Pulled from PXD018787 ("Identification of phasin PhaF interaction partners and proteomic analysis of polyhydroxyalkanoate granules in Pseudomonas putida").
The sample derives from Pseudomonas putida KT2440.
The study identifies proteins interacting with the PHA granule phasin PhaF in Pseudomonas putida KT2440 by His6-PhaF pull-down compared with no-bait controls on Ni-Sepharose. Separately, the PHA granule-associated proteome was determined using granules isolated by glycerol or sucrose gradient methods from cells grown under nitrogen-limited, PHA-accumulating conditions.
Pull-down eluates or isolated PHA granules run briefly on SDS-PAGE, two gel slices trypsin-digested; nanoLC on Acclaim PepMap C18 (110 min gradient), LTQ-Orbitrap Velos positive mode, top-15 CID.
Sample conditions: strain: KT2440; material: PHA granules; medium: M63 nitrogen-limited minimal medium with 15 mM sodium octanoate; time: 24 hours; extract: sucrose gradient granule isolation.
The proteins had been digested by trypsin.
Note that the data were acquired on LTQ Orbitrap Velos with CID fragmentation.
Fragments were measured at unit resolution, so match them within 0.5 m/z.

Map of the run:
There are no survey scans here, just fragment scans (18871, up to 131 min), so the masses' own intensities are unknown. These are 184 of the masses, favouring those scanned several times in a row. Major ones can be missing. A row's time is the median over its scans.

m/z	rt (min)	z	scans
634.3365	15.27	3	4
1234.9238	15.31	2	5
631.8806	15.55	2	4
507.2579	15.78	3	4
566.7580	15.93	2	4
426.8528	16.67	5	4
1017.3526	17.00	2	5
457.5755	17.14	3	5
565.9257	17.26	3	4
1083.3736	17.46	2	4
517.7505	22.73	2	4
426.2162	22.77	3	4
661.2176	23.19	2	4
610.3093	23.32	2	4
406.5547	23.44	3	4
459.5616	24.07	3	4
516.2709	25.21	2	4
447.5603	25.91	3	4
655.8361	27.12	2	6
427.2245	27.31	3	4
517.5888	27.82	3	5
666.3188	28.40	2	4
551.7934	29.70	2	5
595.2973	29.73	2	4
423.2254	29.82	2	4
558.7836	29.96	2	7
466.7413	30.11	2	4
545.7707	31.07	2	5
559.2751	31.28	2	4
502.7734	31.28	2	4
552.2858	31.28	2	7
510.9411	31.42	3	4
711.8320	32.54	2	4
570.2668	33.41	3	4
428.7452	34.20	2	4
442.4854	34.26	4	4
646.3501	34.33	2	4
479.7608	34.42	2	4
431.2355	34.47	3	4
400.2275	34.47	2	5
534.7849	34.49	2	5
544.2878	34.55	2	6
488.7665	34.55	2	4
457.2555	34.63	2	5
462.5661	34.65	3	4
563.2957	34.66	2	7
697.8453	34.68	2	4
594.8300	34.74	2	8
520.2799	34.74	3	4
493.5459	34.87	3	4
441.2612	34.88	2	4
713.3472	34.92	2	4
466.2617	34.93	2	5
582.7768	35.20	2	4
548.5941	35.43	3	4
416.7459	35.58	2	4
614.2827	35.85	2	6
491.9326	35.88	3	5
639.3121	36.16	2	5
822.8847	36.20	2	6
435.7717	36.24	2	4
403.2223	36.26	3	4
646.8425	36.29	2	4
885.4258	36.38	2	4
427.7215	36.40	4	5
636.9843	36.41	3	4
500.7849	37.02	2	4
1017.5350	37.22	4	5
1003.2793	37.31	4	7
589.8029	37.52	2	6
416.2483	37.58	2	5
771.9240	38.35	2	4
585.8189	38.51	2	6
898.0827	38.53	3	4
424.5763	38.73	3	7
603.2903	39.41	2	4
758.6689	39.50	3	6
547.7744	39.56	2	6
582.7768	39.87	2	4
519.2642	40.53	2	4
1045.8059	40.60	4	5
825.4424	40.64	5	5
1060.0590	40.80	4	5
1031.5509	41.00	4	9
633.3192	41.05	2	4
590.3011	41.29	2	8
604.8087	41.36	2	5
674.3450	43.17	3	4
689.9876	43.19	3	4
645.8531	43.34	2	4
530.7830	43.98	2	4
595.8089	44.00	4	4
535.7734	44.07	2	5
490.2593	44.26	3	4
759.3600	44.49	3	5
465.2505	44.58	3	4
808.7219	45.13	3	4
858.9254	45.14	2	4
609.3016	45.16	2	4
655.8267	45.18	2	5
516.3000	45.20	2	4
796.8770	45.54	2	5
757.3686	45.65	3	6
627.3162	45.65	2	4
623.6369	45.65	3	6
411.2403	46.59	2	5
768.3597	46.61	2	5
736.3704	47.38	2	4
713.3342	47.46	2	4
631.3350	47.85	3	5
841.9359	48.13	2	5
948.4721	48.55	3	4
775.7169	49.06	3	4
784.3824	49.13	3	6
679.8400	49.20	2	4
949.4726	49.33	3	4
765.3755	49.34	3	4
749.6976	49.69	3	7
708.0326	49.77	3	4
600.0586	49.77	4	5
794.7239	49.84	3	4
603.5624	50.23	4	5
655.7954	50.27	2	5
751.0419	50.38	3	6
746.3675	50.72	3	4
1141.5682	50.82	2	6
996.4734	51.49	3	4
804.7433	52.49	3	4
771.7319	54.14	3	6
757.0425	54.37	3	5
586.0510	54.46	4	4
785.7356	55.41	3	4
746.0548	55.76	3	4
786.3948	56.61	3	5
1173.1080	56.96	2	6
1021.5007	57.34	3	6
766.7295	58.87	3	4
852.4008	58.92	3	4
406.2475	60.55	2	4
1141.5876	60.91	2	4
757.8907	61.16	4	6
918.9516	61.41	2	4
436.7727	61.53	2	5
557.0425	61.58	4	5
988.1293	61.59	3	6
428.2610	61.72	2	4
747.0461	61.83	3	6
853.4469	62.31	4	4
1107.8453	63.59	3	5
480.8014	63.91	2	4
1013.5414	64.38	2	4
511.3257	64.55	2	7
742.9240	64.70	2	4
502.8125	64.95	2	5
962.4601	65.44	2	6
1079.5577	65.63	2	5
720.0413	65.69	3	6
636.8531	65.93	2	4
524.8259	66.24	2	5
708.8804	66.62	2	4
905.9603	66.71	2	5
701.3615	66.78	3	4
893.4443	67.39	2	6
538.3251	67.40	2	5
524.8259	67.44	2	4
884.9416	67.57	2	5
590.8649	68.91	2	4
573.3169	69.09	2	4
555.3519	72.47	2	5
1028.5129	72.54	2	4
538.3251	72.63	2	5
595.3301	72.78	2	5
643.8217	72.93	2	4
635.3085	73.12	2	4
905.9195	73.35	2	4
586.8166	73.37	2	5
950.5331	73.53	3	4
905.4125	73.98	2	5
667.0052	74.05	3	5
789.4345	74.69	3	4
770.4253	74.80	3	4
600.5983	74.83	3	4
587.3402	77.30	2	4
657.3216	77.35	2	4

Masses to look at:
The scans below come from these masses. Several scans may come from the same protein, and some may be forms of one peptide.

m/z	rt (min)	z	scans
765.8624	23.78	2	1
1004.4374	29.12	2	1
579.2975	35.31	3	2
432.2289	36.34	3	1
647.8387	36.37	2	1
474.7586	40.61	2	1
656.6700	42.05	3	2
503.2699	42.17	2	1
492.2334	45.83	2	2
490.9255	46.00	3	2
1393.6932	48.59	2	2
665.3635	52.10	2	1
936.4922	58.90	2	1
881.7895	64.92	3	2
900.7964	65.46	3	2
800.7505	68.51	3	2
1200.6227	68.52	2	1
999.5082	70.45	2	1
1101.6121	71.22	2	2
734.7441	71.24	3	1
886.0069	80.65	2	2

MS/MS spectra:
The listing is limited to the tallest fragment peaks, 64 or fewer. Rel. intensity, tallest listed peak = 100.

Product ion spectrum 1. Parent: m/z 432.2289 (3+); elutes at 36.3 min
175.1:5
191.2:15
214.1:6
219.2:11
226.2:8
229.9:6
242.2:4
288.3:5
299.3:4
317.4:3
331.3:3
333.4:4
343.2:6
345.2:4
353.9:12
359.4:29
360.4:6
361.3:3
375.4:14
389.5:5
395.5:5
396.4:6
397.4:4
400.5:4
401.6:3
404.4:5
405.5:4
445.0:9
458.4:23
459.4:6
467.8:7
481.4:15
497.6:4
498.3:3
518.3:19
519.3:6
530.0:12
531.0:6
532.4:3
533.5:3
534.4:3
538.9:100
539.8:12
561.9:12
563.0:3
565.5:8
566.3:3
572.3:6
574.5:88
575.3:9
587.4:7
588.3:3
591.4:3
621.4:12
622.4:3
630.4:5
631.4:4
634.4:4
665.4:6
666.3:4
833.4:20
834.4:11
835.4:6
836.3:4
Likeliest peptide: FADKPAFSNLGK (0.99)
Explained peaks: 191.2 = a2 | 219.2 = b2 | 317.4 = y3 | 333.4 = y6(2+) | 518.3 = y5 | 519.3 = y5 isotope | 530.0 = y10-H2O(2+) | 538.9 = y10(2+) | 565.5 = y11-H2O(2+) | 574.5 = y11(2+) | 630.4 = b6 | 665.4 = y6 | 833.4 = y8 | 834.4 = y8 isotope

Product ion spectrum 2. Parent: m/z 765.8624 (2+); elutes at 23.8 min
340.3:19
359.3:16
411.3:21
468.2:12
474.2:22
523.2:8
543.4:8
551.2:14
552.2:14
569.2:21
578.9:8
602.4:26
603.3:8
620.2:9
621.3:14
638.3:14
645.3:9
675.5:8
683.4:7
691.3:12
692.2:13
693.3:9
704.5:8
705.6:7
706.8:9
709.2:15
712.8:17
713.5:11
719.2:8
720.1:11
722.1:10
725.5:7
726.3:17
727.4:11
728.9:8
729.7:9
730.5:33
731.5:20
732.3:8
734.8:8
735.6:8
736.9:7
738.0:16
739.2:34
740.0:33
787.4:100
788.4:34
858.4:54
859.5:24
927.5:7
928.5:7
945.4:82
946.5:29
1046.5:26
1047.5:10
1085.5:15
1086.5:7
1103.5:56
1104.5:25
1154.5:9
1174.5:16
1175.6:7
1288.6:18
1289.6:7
Likeliest peptide: QNNAGTSAGQQDIAR (0.99)
Explained peaks: 359.3 = y3 | 468.2 = b5-NH3 | 474.2 = y4 | 543.4 = y11-H2O(2+) | 569.2 = b6-NH3 | 602.4 = y5 | 603.3 = y5 isotope | 645.3 = a7 or y13(2+) | 726.3 = b8-H2O | 730.5 = y6 | 731.5 = y6 isotope | 787.4 = y7 | 788.4 = y7 isotope | 858.4 = y8 | 859.5 = y8 isotope | 927.5 = y9-H2O | 928.5 = y9-NH3 | 945.4 = y9 | 946.5 = y9 isotope | 1046.5 = y10 | 1047.5 = y10 isotope | 1085.5 = y11-H2O | 1103.5 = y11 | 1104.5 = y11 isotope | 1154.5 = b12-H2O | 1174.5 = y12 | 1175.6 = y12 isotope | 1288.6 = y13 | 1289.6 = y13 isotope

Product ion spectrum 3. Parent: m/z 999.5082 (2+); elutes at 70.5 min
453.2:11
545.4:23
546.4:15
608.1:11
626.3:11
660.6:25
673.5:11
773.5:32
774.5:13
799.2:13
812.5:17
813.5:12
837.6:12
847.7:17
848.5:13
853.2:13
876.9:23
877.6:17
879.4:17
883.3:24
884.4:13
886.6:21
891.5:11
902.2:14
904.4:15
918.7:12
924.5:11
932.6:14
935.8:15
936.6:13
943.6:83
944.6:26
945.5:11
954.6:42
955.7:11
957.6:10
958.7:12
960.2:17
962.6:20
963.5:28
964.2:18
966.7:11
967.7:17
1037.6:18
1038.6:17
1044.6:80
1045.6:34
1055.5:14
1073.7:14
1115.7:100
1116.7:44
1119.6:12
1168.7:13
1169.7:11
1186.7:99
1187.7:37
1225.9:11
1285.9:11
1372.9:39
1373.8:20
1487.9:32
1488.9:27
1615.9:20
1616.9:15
Likeliest peptide: GPDIQDWAATGLLDADVLK (0.99)
Explained peaks: 545.4 = y5 | 626.3 = b6 | 773.5 = y7 | 774.5 = y7 isotope | 812.5 = b7 | 883.3 = b8 | 884.4 = b8 isotope | 886.6 = y8 | 943.6 = y9 | 944.6 = y9 isotope | 954.6 = b9 | 955.7 = b9 isotope | 1037.6 = b10-H2O | 1044.6 = y10 | 1045.6 = y10 isotope | 1055.5 = b10 | 1115.7 = y11 | 1116.7 = y11 isotope | 1168.7 = y12-H2O | 1186.7 = y12 | 1187.7 = y12 isotope | 1372.9 = y13 | 1373.8 = y13 isotope | 1487.9 = y14 | 1488.9 = y14 isotope | 1615.9 = y15 | 1616.9 = y15 isotope

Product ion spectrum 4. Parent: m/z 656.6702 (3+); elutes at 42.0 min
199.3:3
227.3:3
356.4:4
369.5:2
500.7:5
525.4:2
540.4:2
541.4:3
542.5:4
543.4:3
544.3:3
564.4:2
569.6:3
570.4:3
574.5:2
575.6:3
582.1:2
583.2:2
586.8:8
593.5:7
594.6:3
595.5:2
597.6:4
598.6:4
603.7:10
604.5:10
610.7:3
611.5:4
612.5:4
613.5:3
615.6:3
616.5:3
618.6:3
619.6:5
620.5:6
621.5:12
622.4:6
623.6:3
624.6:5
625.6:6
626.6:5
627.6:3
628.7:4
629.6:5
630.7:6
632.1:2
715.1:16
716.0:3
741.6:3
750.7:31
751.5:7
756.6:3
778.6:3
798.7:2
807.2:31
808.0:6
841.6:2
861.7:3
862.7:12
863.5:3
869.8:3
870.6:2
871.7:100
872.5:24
Likeliest peptide: LIEIANETGADAISHGATGK (0.85); other (0.15)
Explained peaks: 227.3 = b2 | 540.4 = b5 | 715.1 = y15(2+) | 750.7 = y16(2+) | 807.2 = y17(2+) | 841.6 = y9 | 862.7 = y18-H2O(2+) or y18-NH3(2+) | 871.7 = y18(2+)

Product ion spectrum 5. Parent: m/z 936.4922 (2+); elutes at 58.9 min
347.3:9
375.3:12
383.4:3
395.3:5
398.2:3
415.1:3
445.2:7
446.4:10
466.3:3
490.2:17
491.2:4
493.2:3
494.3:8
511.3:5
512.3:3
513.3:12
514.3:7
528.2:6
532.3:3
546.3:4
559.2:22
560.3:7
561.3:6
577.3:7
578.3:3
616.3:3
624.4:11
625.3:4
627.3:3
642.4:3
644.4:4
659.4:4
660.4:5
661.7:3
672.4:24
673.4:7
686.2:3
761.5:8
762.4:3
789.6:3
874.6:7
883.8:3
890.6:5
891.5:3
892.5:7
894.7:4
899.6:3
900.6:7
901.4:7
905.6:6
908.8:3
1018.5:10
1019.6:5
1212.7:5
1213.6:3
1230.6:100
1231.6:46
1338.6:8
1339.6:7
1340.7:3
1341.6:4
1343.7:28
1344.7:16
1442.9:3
Likeliest peptide: QEATVLPDGSITFPLAGR (0.90)
Explained peaks: 398.2 = y4-H2O | 511.3 = b5-H2O | 513.3 = y5 | 624.4 = b6-H2O | 660.4 = y6 | 672.4 = y13(2+) | 761.5 = y7 | 762.4 = y7 isotope | 874.6 = y8 | 1018.5 = y10 | 1019.6 = y10 isotope | 1230.6 = y12 | 1231.6 = y12 isotope | 1341.6 = b13-H2O | 1343.7 = y13 | 1344.7 = y13 isotope | 1442.9 = y14

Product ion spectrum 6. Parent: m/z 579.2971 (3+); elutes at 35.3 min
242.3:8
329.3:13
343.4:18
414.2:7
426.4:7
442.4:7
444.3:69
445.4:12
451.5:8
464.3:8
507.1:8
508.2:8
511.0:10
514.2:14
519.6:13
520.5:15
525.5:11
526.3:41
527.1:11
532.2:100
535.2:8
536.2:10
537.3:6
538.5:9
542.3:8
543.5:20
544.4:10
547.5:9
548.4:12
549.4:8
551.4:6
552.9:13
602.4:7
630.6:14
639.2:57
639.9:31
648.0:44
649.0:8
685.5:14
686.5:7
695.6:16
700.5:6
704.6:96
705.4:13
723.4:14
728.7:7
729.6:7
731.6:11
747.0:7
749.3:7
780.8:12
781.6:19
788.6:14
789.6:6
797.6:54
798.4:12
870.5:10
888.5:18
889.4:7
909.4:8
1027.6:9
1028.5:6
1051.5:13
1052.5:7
Likeliest peptide: AAWLQQHTDLKPGDR (0.99)
Explained peaks: 329.3 = b3 | 343.4 = y6(2+) | 442.4 = b4 | 444.3 = y4 | 445.4 = y4 isotope | 451.5 = y8(2+) | 511.0 = y9-H2O(2+) | 526.3 = b9(2+) | 532.2 = y13(3+) | 648.0 = y11(2+) | 685.5 = y6 | 686.5 = y6 isotope | 695.6 = b12(2+) or y12-H2O(2+) | 704.6 = y12(2+) | 781.6 = b14(2+) | 788.6 = y13-H2O(2+) | 797.6 = y13(2+) | 1051.5 = b9 | 1052.5 = b9 isotope

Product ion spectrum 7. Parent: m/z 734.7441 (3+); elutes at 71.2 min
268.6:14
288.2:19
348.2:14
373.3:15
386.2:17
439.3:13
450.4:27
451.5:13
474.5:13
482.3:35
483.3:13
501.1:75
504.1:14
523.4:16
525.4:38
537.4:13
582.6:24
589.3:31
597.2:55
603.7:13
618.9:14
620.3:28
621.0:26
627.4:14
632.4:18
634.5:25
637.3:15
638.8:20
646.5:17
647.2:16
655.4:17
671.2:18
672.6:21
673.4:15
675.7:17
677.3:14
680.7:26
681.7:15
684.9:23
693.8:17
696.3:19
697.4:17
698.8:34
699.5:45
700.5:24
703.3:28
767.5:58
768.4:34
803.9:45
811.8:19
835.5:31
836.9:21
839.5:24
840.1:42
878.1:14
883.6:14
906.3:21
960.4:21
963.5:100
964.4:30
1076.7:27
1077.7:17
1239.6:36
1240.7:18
Likeliest peptide: IAVQLPNVLQYPVAVFGAM(+15.99)R (0.90)
Explained peaks: 450.4 = y4 | 482.3 = y9(2+) | 525.4 = b5 | 597.2 = y5 | 620.3 = b11(2+) | 696.3 = y6 | 767.5 = y7 | 768.4 = y7 isotope | 803.9 = b15(2+) | 835.5 = b8 | 839.5 = y15(2+) | 960.4 = y17(2+) | 963.5 = y9 | 964.4 = y9 isotope | 1076.7 = b10 | 1077.7 = b10 isotope | 1239.6 = b11 | 1240.7 = b11 isotope

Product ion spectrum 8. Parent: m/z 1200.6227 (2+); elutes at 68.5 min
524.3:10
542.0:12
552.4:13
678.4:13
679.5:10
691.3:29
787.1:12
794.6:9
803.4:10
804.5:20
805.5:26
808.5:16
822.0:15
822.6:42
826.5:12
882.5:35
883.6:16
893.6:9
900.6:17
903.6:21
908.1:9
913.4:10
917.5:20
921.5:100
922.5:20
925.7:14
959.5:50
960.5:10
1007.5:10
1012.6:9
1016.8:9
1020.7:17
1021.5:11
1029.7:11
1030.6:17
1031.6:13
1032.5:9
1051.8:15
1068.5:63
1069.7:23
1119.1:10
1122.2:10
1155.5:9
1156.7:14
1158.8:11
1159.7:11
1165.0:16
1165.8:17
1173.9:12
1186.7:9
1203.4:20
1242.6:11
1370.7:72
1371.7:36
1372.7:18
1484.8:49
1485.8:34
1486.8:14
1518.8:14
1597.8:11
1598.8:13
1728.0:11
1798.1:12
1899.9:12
Likeliest peptide: YPAGITAEINPDEFPNIQAVLK (0.90)
Explained peaks: 803.4 = b8 | 882.5 = y8 | 883.6 = y8 isotope | 1012.6 = y9-NH3 or b10-H2O | 1029.7 = y9 | 1030.6 = b10 | 1031.6 = b10 isotope | 1119.1 = y21(2+) | 1158.8 = y10 | 1242.6 = b12 | 1370.7 = y12 | 1484.8 = y13 | 1485.8 = y13 isotope | 1518.8 = b14 | 1597.8 = y14 | 1598.8 = b15-NH3 | 1798.1 = y16

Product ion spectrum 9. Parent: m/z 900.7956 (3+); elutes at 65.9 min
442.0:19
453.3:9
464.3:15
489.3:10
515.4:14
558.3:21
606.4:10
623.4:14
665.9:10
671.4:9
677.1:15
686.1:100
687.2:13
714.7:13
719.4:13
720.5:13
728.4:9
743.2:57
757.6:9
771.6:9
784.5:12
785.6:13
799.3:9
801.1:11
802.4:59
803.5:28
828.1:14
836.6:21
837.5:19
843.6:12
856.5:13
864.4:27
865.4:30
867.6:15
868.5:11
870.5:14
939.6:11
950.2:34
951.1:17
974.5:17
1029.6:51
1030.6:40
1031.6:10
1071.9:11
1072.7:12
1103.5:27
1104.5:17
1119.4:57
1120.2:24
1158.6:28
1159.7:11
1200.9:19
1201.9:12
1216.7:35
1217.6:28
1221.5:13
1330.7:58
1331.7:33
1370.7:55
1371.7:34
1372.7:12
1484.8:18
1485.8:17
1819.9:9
Likeliest peptide: (+57.02)-DKYPAGITAEINPDEFPNIQAVLK (0.45); D(+57.02)KYPAGITAEINPDEFPNIQAVLK (0.15); DK(+57.02)YPAGITAEINPDEFPNIQAVLK (0.10); other (0.30)
Too few site-determining ions to place the modification firmly.
Explained peaks for the first candidate: 442.0 = y8(2+) | 464.3 = b3 | 515.4 = y9(2+) | 558.3 = y5 | 665.9 = b12(2+) | 671.4 = y6 | 686.1 = y12(2+) | 714.7 = b13(2+) | 743.2 = y13(2+) | 784.5 = b7-H2O | 785.6 = y7 | 799.3 = y14(2+) | 802.4 = b7 | 803.5 = b7 isotope | 836.6 = b15(2+) | 843.6 = y23(3+) | 950.2 = y17(2+) | 974.5 = b9 | 1029.6 = y9 | 1030.6 = y9 isotope | 1071.9 = b19(2+) | 1103.5 = b10 | 1104.5 = b10 isotope | 1119.4 = y21(2+) | 1158.6 = y10 | 1159.7 = y10 isotope | 1200.9 = y22(2+) | 1216.7 = b11 | 1217.6 = b11 isotope | 1221.5 = b22(2+) | 1330.7 = b12 | 1331.7 = b12 isotope | 1370.7 = y12 | 1371.7 = y12 isotope | 1484.8 = y13 | 1485.8 = y13 isotope

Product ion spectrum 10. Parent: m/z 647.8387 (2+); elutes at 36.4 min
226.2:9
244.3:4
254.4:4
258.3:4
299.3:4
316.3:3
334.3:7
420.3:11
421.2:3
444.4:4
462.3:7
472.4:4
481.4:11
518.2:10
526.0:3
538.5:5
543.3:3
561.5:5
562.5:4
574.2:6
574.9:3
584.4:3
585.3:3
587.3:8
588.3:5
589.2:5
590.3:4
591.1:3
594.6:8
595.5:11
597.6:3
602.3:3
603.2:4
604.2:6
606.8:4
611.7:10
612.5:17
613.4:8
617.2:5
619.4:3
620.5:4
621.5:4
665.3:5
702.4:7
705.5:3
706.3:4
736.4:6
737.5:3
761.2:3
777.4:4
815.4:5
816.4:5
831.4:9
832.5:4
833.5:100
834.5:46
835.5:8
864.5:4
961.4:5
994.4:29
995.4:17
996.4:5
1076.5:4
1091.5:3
Same neutral mass as scan 1, in a different charge state and at about the same time. Shared peaks include that scan's y5, y6 and y8.
Likeliest peptide: FADKPAFSNLGK (0.99)
Explained peaks: 299.3 = y3-H2O | 334.3 = b3 | 462.3 = b4 | 481.4 = y9(2+) | 518.2 = y5 | 665.3 = y6 | 736.4 = y7 | 737.5 = y7 isotope | 777.4 = b7 | 815.4 = y8-H2O | 816.4 = y8-NH3 | 833.5 = y8 | 834.5 = y8 isotope | 864.5 = b8 | 1091.5 = b10

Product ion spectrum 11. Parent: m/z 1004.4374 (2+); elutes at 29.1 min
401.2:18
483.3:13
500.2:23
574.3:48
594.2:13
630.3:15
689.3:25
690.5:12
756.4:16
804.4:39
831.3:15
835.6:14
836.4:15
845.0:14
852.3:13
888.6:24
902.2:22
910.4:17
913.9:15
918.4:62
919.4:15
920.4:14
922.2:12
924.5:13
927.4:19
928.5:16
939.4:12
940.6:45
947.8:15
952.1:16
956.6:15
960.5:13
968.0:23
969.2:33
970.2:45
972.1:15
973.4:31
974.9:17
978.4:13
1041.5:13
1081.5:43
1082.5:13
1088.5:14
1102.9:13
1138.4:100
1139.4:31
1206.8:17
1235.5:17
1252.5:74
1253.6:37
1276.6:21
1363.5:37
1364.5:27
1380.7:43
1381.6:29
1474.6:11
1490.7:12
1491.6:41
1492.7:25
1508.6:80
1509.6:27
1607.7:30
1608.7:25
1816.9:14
Likeliest peptide: TNNAVQQNGYNDDGNEVR (0.99)
Explained peaks: 401.2 = b4 | 483.3 = b5-NH3 | 500.2 = b5 | 574.3 = y5 | 689.3 = y6 | 690.5 = y6 isotope | 756.4 = b7 | 804.4 = y7 or y14(2+) | 910.4 = b9-NH3 | 918.4 = y8 | 919.4 = y8 isotope | 927.4 = b9 | 1081.5 = y9 | 1082.5 = y9 isotope | 1138.4 = y10 | 1139.4 = y10 isotope | 1235.5 = y11-NH3 | 1252.5 = y11 | 1253.6 = y11 isotope | 1363.5 = y12-NH3 | 1364.5 = y12-NH3 isotope | 1380.7 = y12 | 1381.6 = y12 isotope | 1474.6 = b14-NH3 | 1490.7 = y13-H2O | 1491.6 = b14 | 1492.7 = b14 isotope | 1508.6 = y13 | 1509.6 = y13 isotope | 1607.7 = y14 | 1608.7 = y14 isotope

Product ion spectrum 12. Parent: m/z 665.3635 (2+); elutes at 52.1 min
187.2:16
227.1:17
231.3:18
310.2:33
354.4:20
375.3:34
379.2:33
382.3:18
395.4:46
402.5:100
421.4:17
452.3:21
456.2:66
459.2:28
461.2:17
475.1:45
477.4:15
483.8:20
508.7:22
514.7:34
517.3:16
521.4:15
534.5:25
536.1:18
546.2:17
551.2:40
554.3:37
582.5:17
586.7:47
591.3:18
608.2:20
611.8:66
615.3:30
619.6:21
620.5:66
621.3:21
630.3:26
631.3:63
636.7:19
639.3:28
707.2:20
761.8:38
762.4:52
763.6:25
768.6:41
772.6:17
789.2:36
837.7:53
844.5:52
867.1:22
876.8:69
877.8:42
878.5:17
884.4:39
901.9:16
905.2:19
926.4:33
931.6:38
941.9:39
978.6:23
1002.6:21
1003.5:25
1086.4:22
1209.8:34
Likeliest peptide: IDVAGLDVTAVEK (0.90)
Explained peaks: 310.2 = b3-H2O | 375.3 = y3 | 456.2 = b5 | 761.8 = y7 | 884.4 = b9 | 931.6 = y9 | 1002.6 = y10

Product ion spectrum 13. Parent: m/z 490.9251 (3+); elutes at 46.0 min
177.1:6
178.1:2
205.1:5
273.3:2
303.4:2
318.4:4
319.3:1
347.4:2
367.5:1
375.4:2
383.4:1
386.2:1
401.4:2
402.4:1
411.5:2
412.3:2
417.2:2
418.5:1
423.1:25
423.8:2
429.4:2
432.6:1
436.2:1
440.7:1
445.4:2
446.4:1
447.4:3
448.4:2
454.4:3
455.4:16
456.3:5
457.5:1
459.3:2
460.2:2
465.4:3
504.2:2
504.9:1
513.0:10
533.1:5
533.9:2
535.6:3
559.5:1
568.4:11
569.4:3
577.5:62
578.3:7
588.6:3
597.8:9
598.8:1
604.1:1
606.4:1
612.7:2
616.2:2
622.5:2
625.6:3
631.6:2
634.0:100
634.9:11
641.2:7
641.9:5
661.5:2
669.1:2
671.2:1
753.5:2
Likeliest peptide: GFIEDSHANVLLR (0.98)
Explained peaks: 205.1 = b2 | 318.4 = b3 | 401.4 = y3 | 423.1 = y11(3+) | 447.4 = b4 | 455.4 = y8(2+) | 513.0 = y9(2+) | 568.4 = y10-H2O(2+) | 577.5 = y10(2+) | 634.0 = y11(2+)

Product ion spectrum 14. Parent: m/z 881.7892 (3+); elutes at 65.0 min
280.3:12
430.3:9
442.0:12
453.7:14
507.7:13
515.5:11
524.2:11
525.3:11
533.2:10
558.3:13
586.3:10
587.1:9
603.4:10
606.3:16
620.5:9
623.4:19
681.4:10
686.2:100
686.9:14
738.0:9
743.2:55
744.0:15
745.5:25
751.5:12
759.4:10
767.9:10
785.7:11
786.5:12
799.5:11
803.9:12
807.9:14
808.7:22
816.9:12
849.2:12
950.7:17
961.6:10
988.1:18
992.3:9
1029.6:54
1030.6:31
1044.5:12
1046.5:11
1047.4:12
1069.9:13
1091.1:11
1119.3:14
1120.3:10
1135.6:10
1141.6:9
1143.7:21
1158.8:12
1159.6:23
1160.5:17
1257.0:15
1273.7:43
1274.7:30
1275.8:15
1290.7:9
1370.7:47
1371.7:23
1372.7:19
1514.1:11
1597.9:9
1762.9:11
Relative to scan 8, the neutral mass is about 243.11 Da heavier. Recurring here: scan 8's y9, y10, y14 and y21(2+). Shifted by that mass: that scan's b8 to 1046.5 (b10 here).
Likeliest peptide: DKYPAGITAEINPDEFPNIQAVLK (0.99)
Explained peaks: 430.3 = y4 | 442.0 = y8(2+) | 515.5 = y9(2+) | 558.3 = y5 or b5-NH3 | 686.2 = y12(2+) or b13(2+) | 743.2 = y13(2+) or b14(2+) | 745.5 = b7 | 807.9 = b15(2+) | 1029.6 = y9 | 1030.6 = y9 isotope | 1046.5 = b10 | 1119.3 = y21(2+) | 1141.6 = b11-H2O or y10-NH3 | 1158.8 = y10 | 1159.6 = b11 | 1160.5 = b11 isotope | 1273.7 = y11 | 1274.7 = y11 isotope | 1370.7 = y12 or b13 | 1597.9 = y14

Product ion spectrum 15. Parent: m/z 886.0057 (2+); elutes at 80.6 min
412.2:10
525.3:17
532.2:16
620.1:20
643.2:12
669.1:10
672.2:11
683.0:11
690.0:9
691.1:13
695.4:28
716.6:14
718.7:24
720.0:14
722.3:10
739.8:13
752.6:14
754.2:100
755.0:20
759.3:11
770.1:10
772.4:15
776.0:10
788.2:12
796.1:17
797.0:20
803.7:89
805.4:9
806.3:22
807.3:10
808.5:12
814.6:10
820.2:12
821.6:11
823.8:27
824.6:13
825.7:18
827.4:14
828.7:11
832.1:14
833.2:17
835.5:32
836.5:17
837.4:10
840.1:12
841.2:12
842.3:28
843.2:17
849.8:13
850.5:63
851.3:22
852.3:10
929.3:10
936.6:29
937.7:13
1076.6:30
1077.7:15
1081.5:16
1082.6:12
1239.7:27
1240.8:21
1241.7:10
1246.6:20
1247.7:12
Relative to scan 7, this peptide measures about 431.21 Da lighter. Recurring here: that scan's b5, b8, b10 and b11. Moved by the same mass: that scan's y9 to 532.2 (y5 here).
Likeliest peptide: IAVQLPNVLQYPVAVF (0.90)
Explained peaks: 412.2 = b4 | 525.3 = b5 | 532.2 = y5 | 695.4 = y6 | 805.4 = y7-H2O | 835.5 = b8 | 836.5 = b8 isotope | 936.6 = y8 | 937.7 = y8 isotope | 1076.6 = b10 | 1077.7 = b10 isotope | 1239.7 = b11 | 1240.8 = b11 isotope | 1246.6 = y11 | 1247.7 = y11 isotope

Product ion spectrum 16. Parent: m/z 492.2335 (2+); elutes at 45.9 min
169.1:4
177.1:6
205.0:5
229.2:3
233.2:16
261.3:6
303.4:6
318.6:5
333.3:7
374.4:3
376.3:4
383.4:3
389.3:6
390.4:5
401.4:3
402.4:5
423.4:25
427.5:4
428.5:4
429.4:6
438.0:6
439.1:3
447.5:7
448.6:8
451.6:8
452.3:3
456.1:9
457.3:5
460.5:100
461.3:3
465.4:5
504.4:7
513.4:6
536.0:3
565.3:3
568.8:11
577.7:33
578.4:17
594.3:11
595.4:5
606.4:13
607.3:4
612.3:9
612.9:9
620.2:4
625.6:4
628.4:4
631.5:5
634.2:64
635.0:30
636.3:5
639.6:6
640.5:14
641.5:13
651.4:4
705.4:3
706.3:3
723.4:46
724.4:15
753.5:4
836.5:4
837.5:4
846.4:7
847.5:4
Likeliest peptide: M(+15.99)IENFWK (0.90)
Explained peaks: 233.2 = a2 | 261.3 = b2 | 333.3 = y2 | 504.4 = b4 | 594.3 = y4 | 595.4 = y4 isotope | 651.4 = b5 | 705.4 = y5-H2O | 723.4 = y5 | 724.4 = y5 isotope | 836.5 = y6

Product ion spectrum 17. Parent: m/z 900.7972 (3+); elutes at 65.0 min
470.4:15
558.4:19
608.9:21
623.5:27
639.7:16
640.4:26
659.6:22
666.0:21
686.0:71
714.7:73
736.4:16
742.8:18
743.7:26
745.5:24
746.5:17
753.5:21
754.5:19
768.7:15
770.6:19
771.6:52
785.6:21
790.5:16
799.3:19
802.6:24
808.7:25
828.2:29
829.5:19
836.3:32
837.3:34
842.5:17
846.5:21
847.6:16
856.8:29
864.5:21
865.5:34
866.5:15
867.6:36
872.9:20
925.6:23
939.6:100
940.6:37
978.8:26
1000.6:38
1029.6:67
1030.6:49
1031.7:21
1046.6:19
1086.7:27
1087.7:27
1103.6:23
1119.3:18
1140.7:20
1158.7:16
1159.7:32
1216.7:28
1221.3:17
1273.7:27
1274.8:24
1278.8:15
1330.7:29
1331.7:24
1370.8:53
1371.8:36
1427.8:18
Likeliest peptide: DKYPAGITAE(+57.02)INPDEFPNIQAVLK (0.25); other (0.75)
Explained peaks: 558.4 = y5 | 608.9 = b11(2+) | 666.0 = b12(2+) | 686.0 = y12(2+) | 714.7 = b13(2+) | 742.8 = y13(2+) | 745.5 = b7 | 785.6 = y7 | 829.5 = b8-NH3 | 836.3 = b15(2+) | 846.5 = b8 | 978.8 = y17(2+) | 1029.6 = y9 | 1030.6 = y9 isotope | 1103.6 = b10 | 1140.7 = y10-H2O | 1158.7 = y10 | 1216.7 = b11 | 1221.3 = b22(2+) | 1273.7 = y11 | 1274.8 = y11 isotope | 1330.7 = b12 | 1331.7 = b12 isotope | 1370.8 = y12 | 1371.8 = y12 isotope | 1427.8 = b13

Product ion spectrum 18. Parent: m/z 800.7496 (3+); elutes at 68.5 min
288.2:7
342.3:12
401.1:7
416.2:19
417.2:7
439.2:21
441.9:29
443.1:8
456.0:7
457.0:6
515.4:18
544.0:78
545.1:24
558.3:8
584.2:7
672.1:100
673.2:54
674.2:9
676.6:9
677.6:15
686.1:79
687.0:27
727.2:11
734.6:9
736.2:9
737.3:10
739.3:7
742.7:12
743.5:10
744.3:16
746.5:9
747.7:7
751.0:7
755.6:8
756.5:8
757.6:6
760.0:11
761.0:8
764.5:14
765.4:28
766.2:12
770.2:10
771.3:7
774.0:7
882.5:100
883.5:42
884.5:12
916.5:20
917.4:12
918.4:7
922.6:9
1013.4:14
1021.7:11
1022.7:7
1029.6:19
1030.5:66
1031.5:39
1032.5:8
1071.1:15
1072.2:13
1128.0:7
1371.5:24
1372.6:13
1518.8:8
The same neutral mass as scan 8, in a different charge state and at about the same time. Shared peaks include that scan's b10, b14, y8 and y9.
Likeliest peptide: YPAGITAEINPDEFPNIQAVLK (0.90)
Explained peaks: 342.3 = y3-NH3 | 441.9 = y8(2+) | 515.4 = y9(2+) | 558.3 = y5 | 686.1 = y12(2+) or b13(2+) | 742.7 = y13(2+) | 751.0 = b14-H2O(2+) | 760.0 = b14(2+) | 882.5 = y8 | 883.5 = y8 isotope | 916.5 = b9 | 917.4 = b9 isotope | 1021.7 = b19(2+) | 1029.6 = y9 | 1030.5 = b10 | 1031.5 = b10 isotope | 1371.5 = b13 | 1372.6 = b13 isotope | 1518.8 = b14

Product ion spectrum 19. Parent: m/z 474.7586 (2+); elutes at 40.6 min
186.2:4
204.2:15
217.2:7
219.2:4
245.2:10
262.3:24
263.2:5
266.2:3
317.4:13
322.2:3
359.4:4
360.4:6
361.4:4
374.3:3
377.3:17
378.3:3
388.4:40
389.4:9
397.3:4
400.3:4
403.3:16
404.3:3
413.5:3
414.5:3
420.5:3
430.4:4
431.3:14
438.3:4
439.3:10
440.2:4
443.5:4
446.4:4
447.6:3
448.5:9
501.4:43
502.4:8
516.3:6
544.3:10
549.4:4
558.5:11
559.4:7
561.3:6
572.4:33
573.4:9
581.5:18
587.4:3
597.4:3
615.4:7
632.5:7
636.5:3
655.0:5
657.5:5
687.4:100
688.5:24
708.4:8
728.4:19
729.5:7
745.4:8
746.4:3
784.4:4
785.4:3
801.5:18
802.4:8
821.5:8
Likeliest peptide: FNDALALGK (0.99)
Explained peaks: 204.2 = y2 | 245.2 = b2-NH3 | 262.3 = b2 | 317.4 = y3 | 377.3 = b3 | 378.3 = b3 isotope | 388.4 = y4 | 389.4 = y4 isotope | 431.3 = b4-NH3 | 501.4 = y5 | 502.4 = y5 isotope | 544.3 = b5-NH3 | 561.3 = b5 | 572.4 = y6 | 573.4 = y6 isotope | 615.4 = b6-NH3 | 632.5 = b6 | 687.4 = y7 | 688.5 = y7 isotope | 728.4 = b7-NH3 | 729.5 = b7-NH3 isotope | 745.4 = b7 | 746.4 = b7 isotope | 801.5 = y8

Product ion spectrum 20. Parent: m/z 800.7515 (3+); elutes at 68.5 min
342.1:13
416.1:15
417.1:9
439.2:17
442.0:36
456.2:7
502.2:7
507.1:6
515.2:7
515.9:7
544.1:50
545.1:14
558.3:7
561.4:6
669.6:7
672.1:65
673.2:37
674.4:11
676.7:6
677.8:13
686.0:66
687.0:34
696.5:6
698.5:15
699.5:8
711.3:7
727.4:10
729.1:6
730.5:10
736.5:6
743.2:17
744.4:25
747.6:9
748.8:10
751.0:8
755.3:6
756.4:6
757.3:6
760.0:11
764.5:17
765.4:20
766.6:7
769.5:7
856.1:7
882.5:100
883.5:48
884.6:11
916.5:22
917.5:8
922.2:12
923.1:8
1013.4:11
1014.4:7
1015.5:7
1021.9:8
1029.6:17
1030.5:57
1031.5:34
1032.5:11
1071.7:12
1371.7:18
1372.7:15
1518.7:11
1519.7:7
The same neutral mass as scan 8, at another charge and at about the same time. The peaks in common include scan 8's b10, b14, y8 and y9.
Likeliest peptide: YPAGITAEINPDEFPNIQAVLK (0.90)
Explained peaks: 442.0 = y8(2+) | 502.2 = b5 | 558.3 = y5 | 686.0 = y12(2+) | 743.2 = y13(2+) | 751.0 = b14-H2O(2+) | 760.0 = b14(2+) | 882.5 = y8 | 883.5 = y8 isotope | 916.5 = b9 | 917.5 = b9 isotope | 922.2 = b17(2+) | 1013.4 = b10-NH3 | 1014.4 = b10-NH3 isotope | 1021.9 = b19(2+) | 1029.6 = y9 | 1030.5 = b10 | 1031.5 = b10 isotope | 1371.7 = b13 | 1372.7 = b13 isotope | 1518.7 = b14 | 1519.7 = b14 isotope

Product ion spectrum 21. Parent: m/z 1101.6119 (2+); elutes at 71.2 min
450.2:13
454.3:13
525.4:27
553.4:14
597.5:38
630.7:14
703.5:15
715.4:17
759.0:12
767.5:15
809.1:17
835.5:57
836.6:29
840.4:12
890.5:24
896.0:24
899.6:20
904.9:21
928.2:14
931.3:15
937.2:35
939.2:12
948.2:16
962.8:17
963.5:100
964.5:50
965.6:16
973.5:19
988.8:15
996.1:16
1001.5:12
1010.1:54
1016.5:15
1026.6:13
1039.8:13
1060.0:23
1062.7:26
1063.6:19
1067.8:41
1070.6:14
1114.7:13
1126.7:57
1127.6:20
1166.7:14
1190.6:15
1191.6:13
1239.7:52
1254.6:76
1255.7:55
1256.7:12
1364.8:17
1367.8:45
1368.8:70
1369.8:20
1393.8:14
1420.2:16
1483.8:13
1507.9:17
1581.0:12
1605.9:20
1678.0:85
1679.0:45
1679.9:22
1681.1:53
The same neutral mass as scan 7, at another charge and at about the same time. Shared peaks include scan 7's b5, b8, b11, y4, y5, y7 and y9.
Likeliest peptide: IAVQLPNVLQYPVAVFGAM(+15.99)R (0.90)
Explained peaks: 450.2 = y4 | 525.4 = b5 | 597.5 = y5 | 767.5 = y7 | 835.5 = b8 | 836.6 = b8 isotope | 896.0 = y16(2+) | 963.5 = y9 | 964.5 = y9 isotope | 1126.7 = y10 | 1127.6 = y10 isotope | 1239.7 = b11 | 1254.6 = y11 | 1255.7 = y11 isotope | 1367.8 = y12 | 1581.0 = y14 | 1605.9 = b15 | 1678.0 = y15 | 1679.0 = y15 isotope

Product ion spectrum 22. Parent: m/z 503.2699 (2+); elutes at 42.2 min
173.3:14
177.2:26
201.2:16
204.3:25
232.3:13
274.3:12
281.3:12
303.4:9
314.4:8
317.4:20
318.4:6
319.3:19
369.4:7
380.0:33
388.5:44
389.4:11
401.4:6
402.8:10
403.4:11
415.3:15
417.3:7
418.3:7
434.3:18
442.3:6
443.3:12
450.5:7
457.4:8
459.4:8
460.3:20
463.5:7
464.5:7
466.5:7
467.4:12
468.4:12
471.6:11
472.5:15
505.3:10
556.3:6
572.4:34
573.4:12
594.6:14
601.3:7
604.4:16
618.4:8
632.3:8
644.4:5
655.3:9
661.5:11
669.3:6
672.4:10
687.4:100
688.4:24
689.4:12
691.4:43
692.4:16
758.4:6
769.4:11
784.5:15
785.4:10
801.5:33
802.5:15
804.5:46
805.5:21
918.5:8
Relative to scan 19, this peptide measures about 57.02 Da heavier. Recurring here: that scan's y2, y3, y4, y6, y7 and y8. Shifted by that mass: scan 19's b2 to 319.3, b3 to 434.3, b5 to 618.4.
Likeliest peptide: (+57.02)-FNDALALGK (0.80); other (0.20)
Explained peaks: 177.2 = a1 | 204.3 = y2 | 317.4 = y3 | 319.3 = b2 | 388.5 = y4 | 389.4 = y4 isotope | 401.4 = y8(2+) | 417.3 = b3-NH3 | 434.3 = b3 | 505.3 = b4 | 572.4 = y6 | 573.4 = y6 isotope | 601.3 = b5-NH3 | 618.4 = b5 | 672.4 = b6-NH3 | 687.4 = y7 | 688.4 = y7 isotope | 784.5 = b7-H2O or y8-NH3 | 801.5 = y8

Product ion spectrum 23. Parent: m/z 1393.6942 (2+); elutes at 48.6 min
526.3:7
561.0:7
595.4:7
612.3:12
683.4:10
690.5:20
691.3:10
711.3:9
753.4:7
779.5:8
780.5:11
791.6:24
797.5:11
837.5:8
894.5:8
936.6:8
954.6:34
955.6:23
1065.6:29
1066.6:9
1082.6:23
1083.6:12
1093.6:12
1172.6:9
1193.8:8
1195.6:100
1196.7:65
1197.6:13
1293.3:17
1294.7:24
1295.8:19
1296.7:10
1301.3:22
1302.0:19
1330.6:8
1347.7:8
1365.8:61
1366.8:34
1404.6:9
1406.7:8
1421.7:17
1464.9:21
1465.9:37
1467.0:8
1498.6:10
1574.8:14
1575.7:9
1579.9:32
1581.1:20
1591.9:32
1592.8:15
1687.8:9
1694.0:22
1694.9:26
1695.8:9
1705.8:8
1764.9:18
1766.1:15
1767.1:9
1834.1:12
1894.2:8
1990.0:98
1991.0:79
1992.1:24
Likeliest peptide: GQPVTEANPQANDVAVLQYTGGTTGVAK (0.99)
Explained peaks: 595.4 = b6-NH3 | 612.3 = b6 | 683.4 = b7 | 690.5 = y8 | 691.3 = y8 isotope | 779.5 = b8-H2O | 780.5 = b8-NH3 | 791.6 = y9 | 797.5 = b8 | 894.5 = b9 | 936.6 = y10-H2O | 954.6 = y10 | 955.6 = y10 isotope | 1065.6 = a11 or y11-NH3 | 1082.6 = y11 | 1083.6 = y11 isotope | 1093.6 = b11 | 1195.6 = y12 | 1196.7 = y12 isotope | 1294.7 = y13 | 1295.8 = y13 isotope | 1301.3 = y26(2+) | 1347.7 = y14-H2O | 1365.8 = y14 | 1366.8 = y14 isotope | 1404.6 = b14-NH3 | 1421.7 = b14 | 1464.9 = y15 | 1574.8 = b16-NH3 | 1575.7 = b16-NH3 isotope | 1579.9 = y16 | 1581.1 = y16 isotope | 1591.9 = b16 | 1592.8 = b16 isotope | 1687.8 = b17-NH3 | 1694.0 = y17 | 1694.9 = y17 isotope | 1764.9 = y18 | 1766.1 = y18 isotope | 1990.0 = y20 | 1991.0 = y20 isotope

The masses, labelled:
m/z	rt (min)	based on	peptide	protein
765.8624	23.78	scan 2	QNNAGTSAGQQDIAR	gtsA
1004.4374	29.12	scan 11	TNNAVQQNGYNDDGNEVR	oprQ
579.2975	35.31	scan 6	AAWLQQHTDLKPGDR	fadD-I
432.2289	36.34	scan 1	FADKPAFSNLGK	fadD-I
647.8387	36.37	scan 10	FADKPAFSNLGK	fadD-I
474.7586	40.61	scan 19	FNDALALGK	fadD-I
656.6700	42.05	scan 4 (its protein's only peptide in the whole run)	LIEIANETGADAISHGATGK	argG (rests on one peptide)
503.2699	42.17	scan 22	(+57.02)-FNDALALGK (uncertain)	fadD-I, if the peptide is right
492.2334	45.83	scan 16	M(+15.99)IENFWK	fadD-I
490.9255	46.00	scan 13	GFIEDSHANVLLR	oprQ
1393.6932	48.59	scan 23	GQPVTEANPQANDVAVLQYTGGTTGVAK	fadD-I
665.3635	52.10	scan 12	IDVAGLDVTAVEK	Polysaccharide exported protein (Q88I75)
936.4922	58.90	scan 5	QEATVLPDGSITFPLAGR	Polysaccharide exported protein (Q88I75)
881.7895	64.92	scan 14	DKYPAGITAEINPDEFPNIQAVLK	fadD-I
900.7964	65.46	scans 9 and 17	(+57.02)-DKYPAGITAEINPDEFPNIQAVLK (only a guess)	fadD-I, if the peptide is right
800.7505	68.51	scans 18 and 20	YPAGITAEINPDEFPNIQAVLK	fadD-I
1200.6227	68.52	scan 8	YPAGITAEINPDEFPNIQAVLK	fadD-I
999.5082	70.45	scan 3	GPDIQDWAATGLLDADVLK	gtsA
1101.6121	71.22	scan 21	IAVQLPNVLQYPVAVFGAM(+15.99)R	fadD-I
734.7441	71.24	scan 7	IAVQLPNVLQYPVAVFGAM(+15.99)R	fadD-I
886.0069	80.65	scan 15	IAVQLPNVLQYPVAVF	fadD-I

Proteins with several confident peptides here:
- Scans 1, 6, 7, 8, 10, 14, 15, 16, 18, 19, 20, 21 and 23: 9 peptides of Long-chain-fatty-acid--CoA ligase (fadD-I, Q88EB7). These scans cover residues 1-31, 37-48, 63-97 and 187-223 of its 565 residues. Scans 9, 17 and 22 may belong here too.
- Scans 2 and 3: 2 peptides of Mannose/glucose ABC transporter, glucose-binding periplasmic protein (gtsA, Q88P38). These scans cover residues 93-111 and 313-327 of its 428 residues.
- Scans 5 and 12: 2 peptides of Polysaccharide exported protein (PP_3126, Q88I75). These scans cover residues 48-78 of its 185 residues.
- Scans 11 and 13: 2 peptides of Outer-membrane porin D (oprQ, Q88R66). These scans cover residues 29-41 and 412-429 of its 439 residues.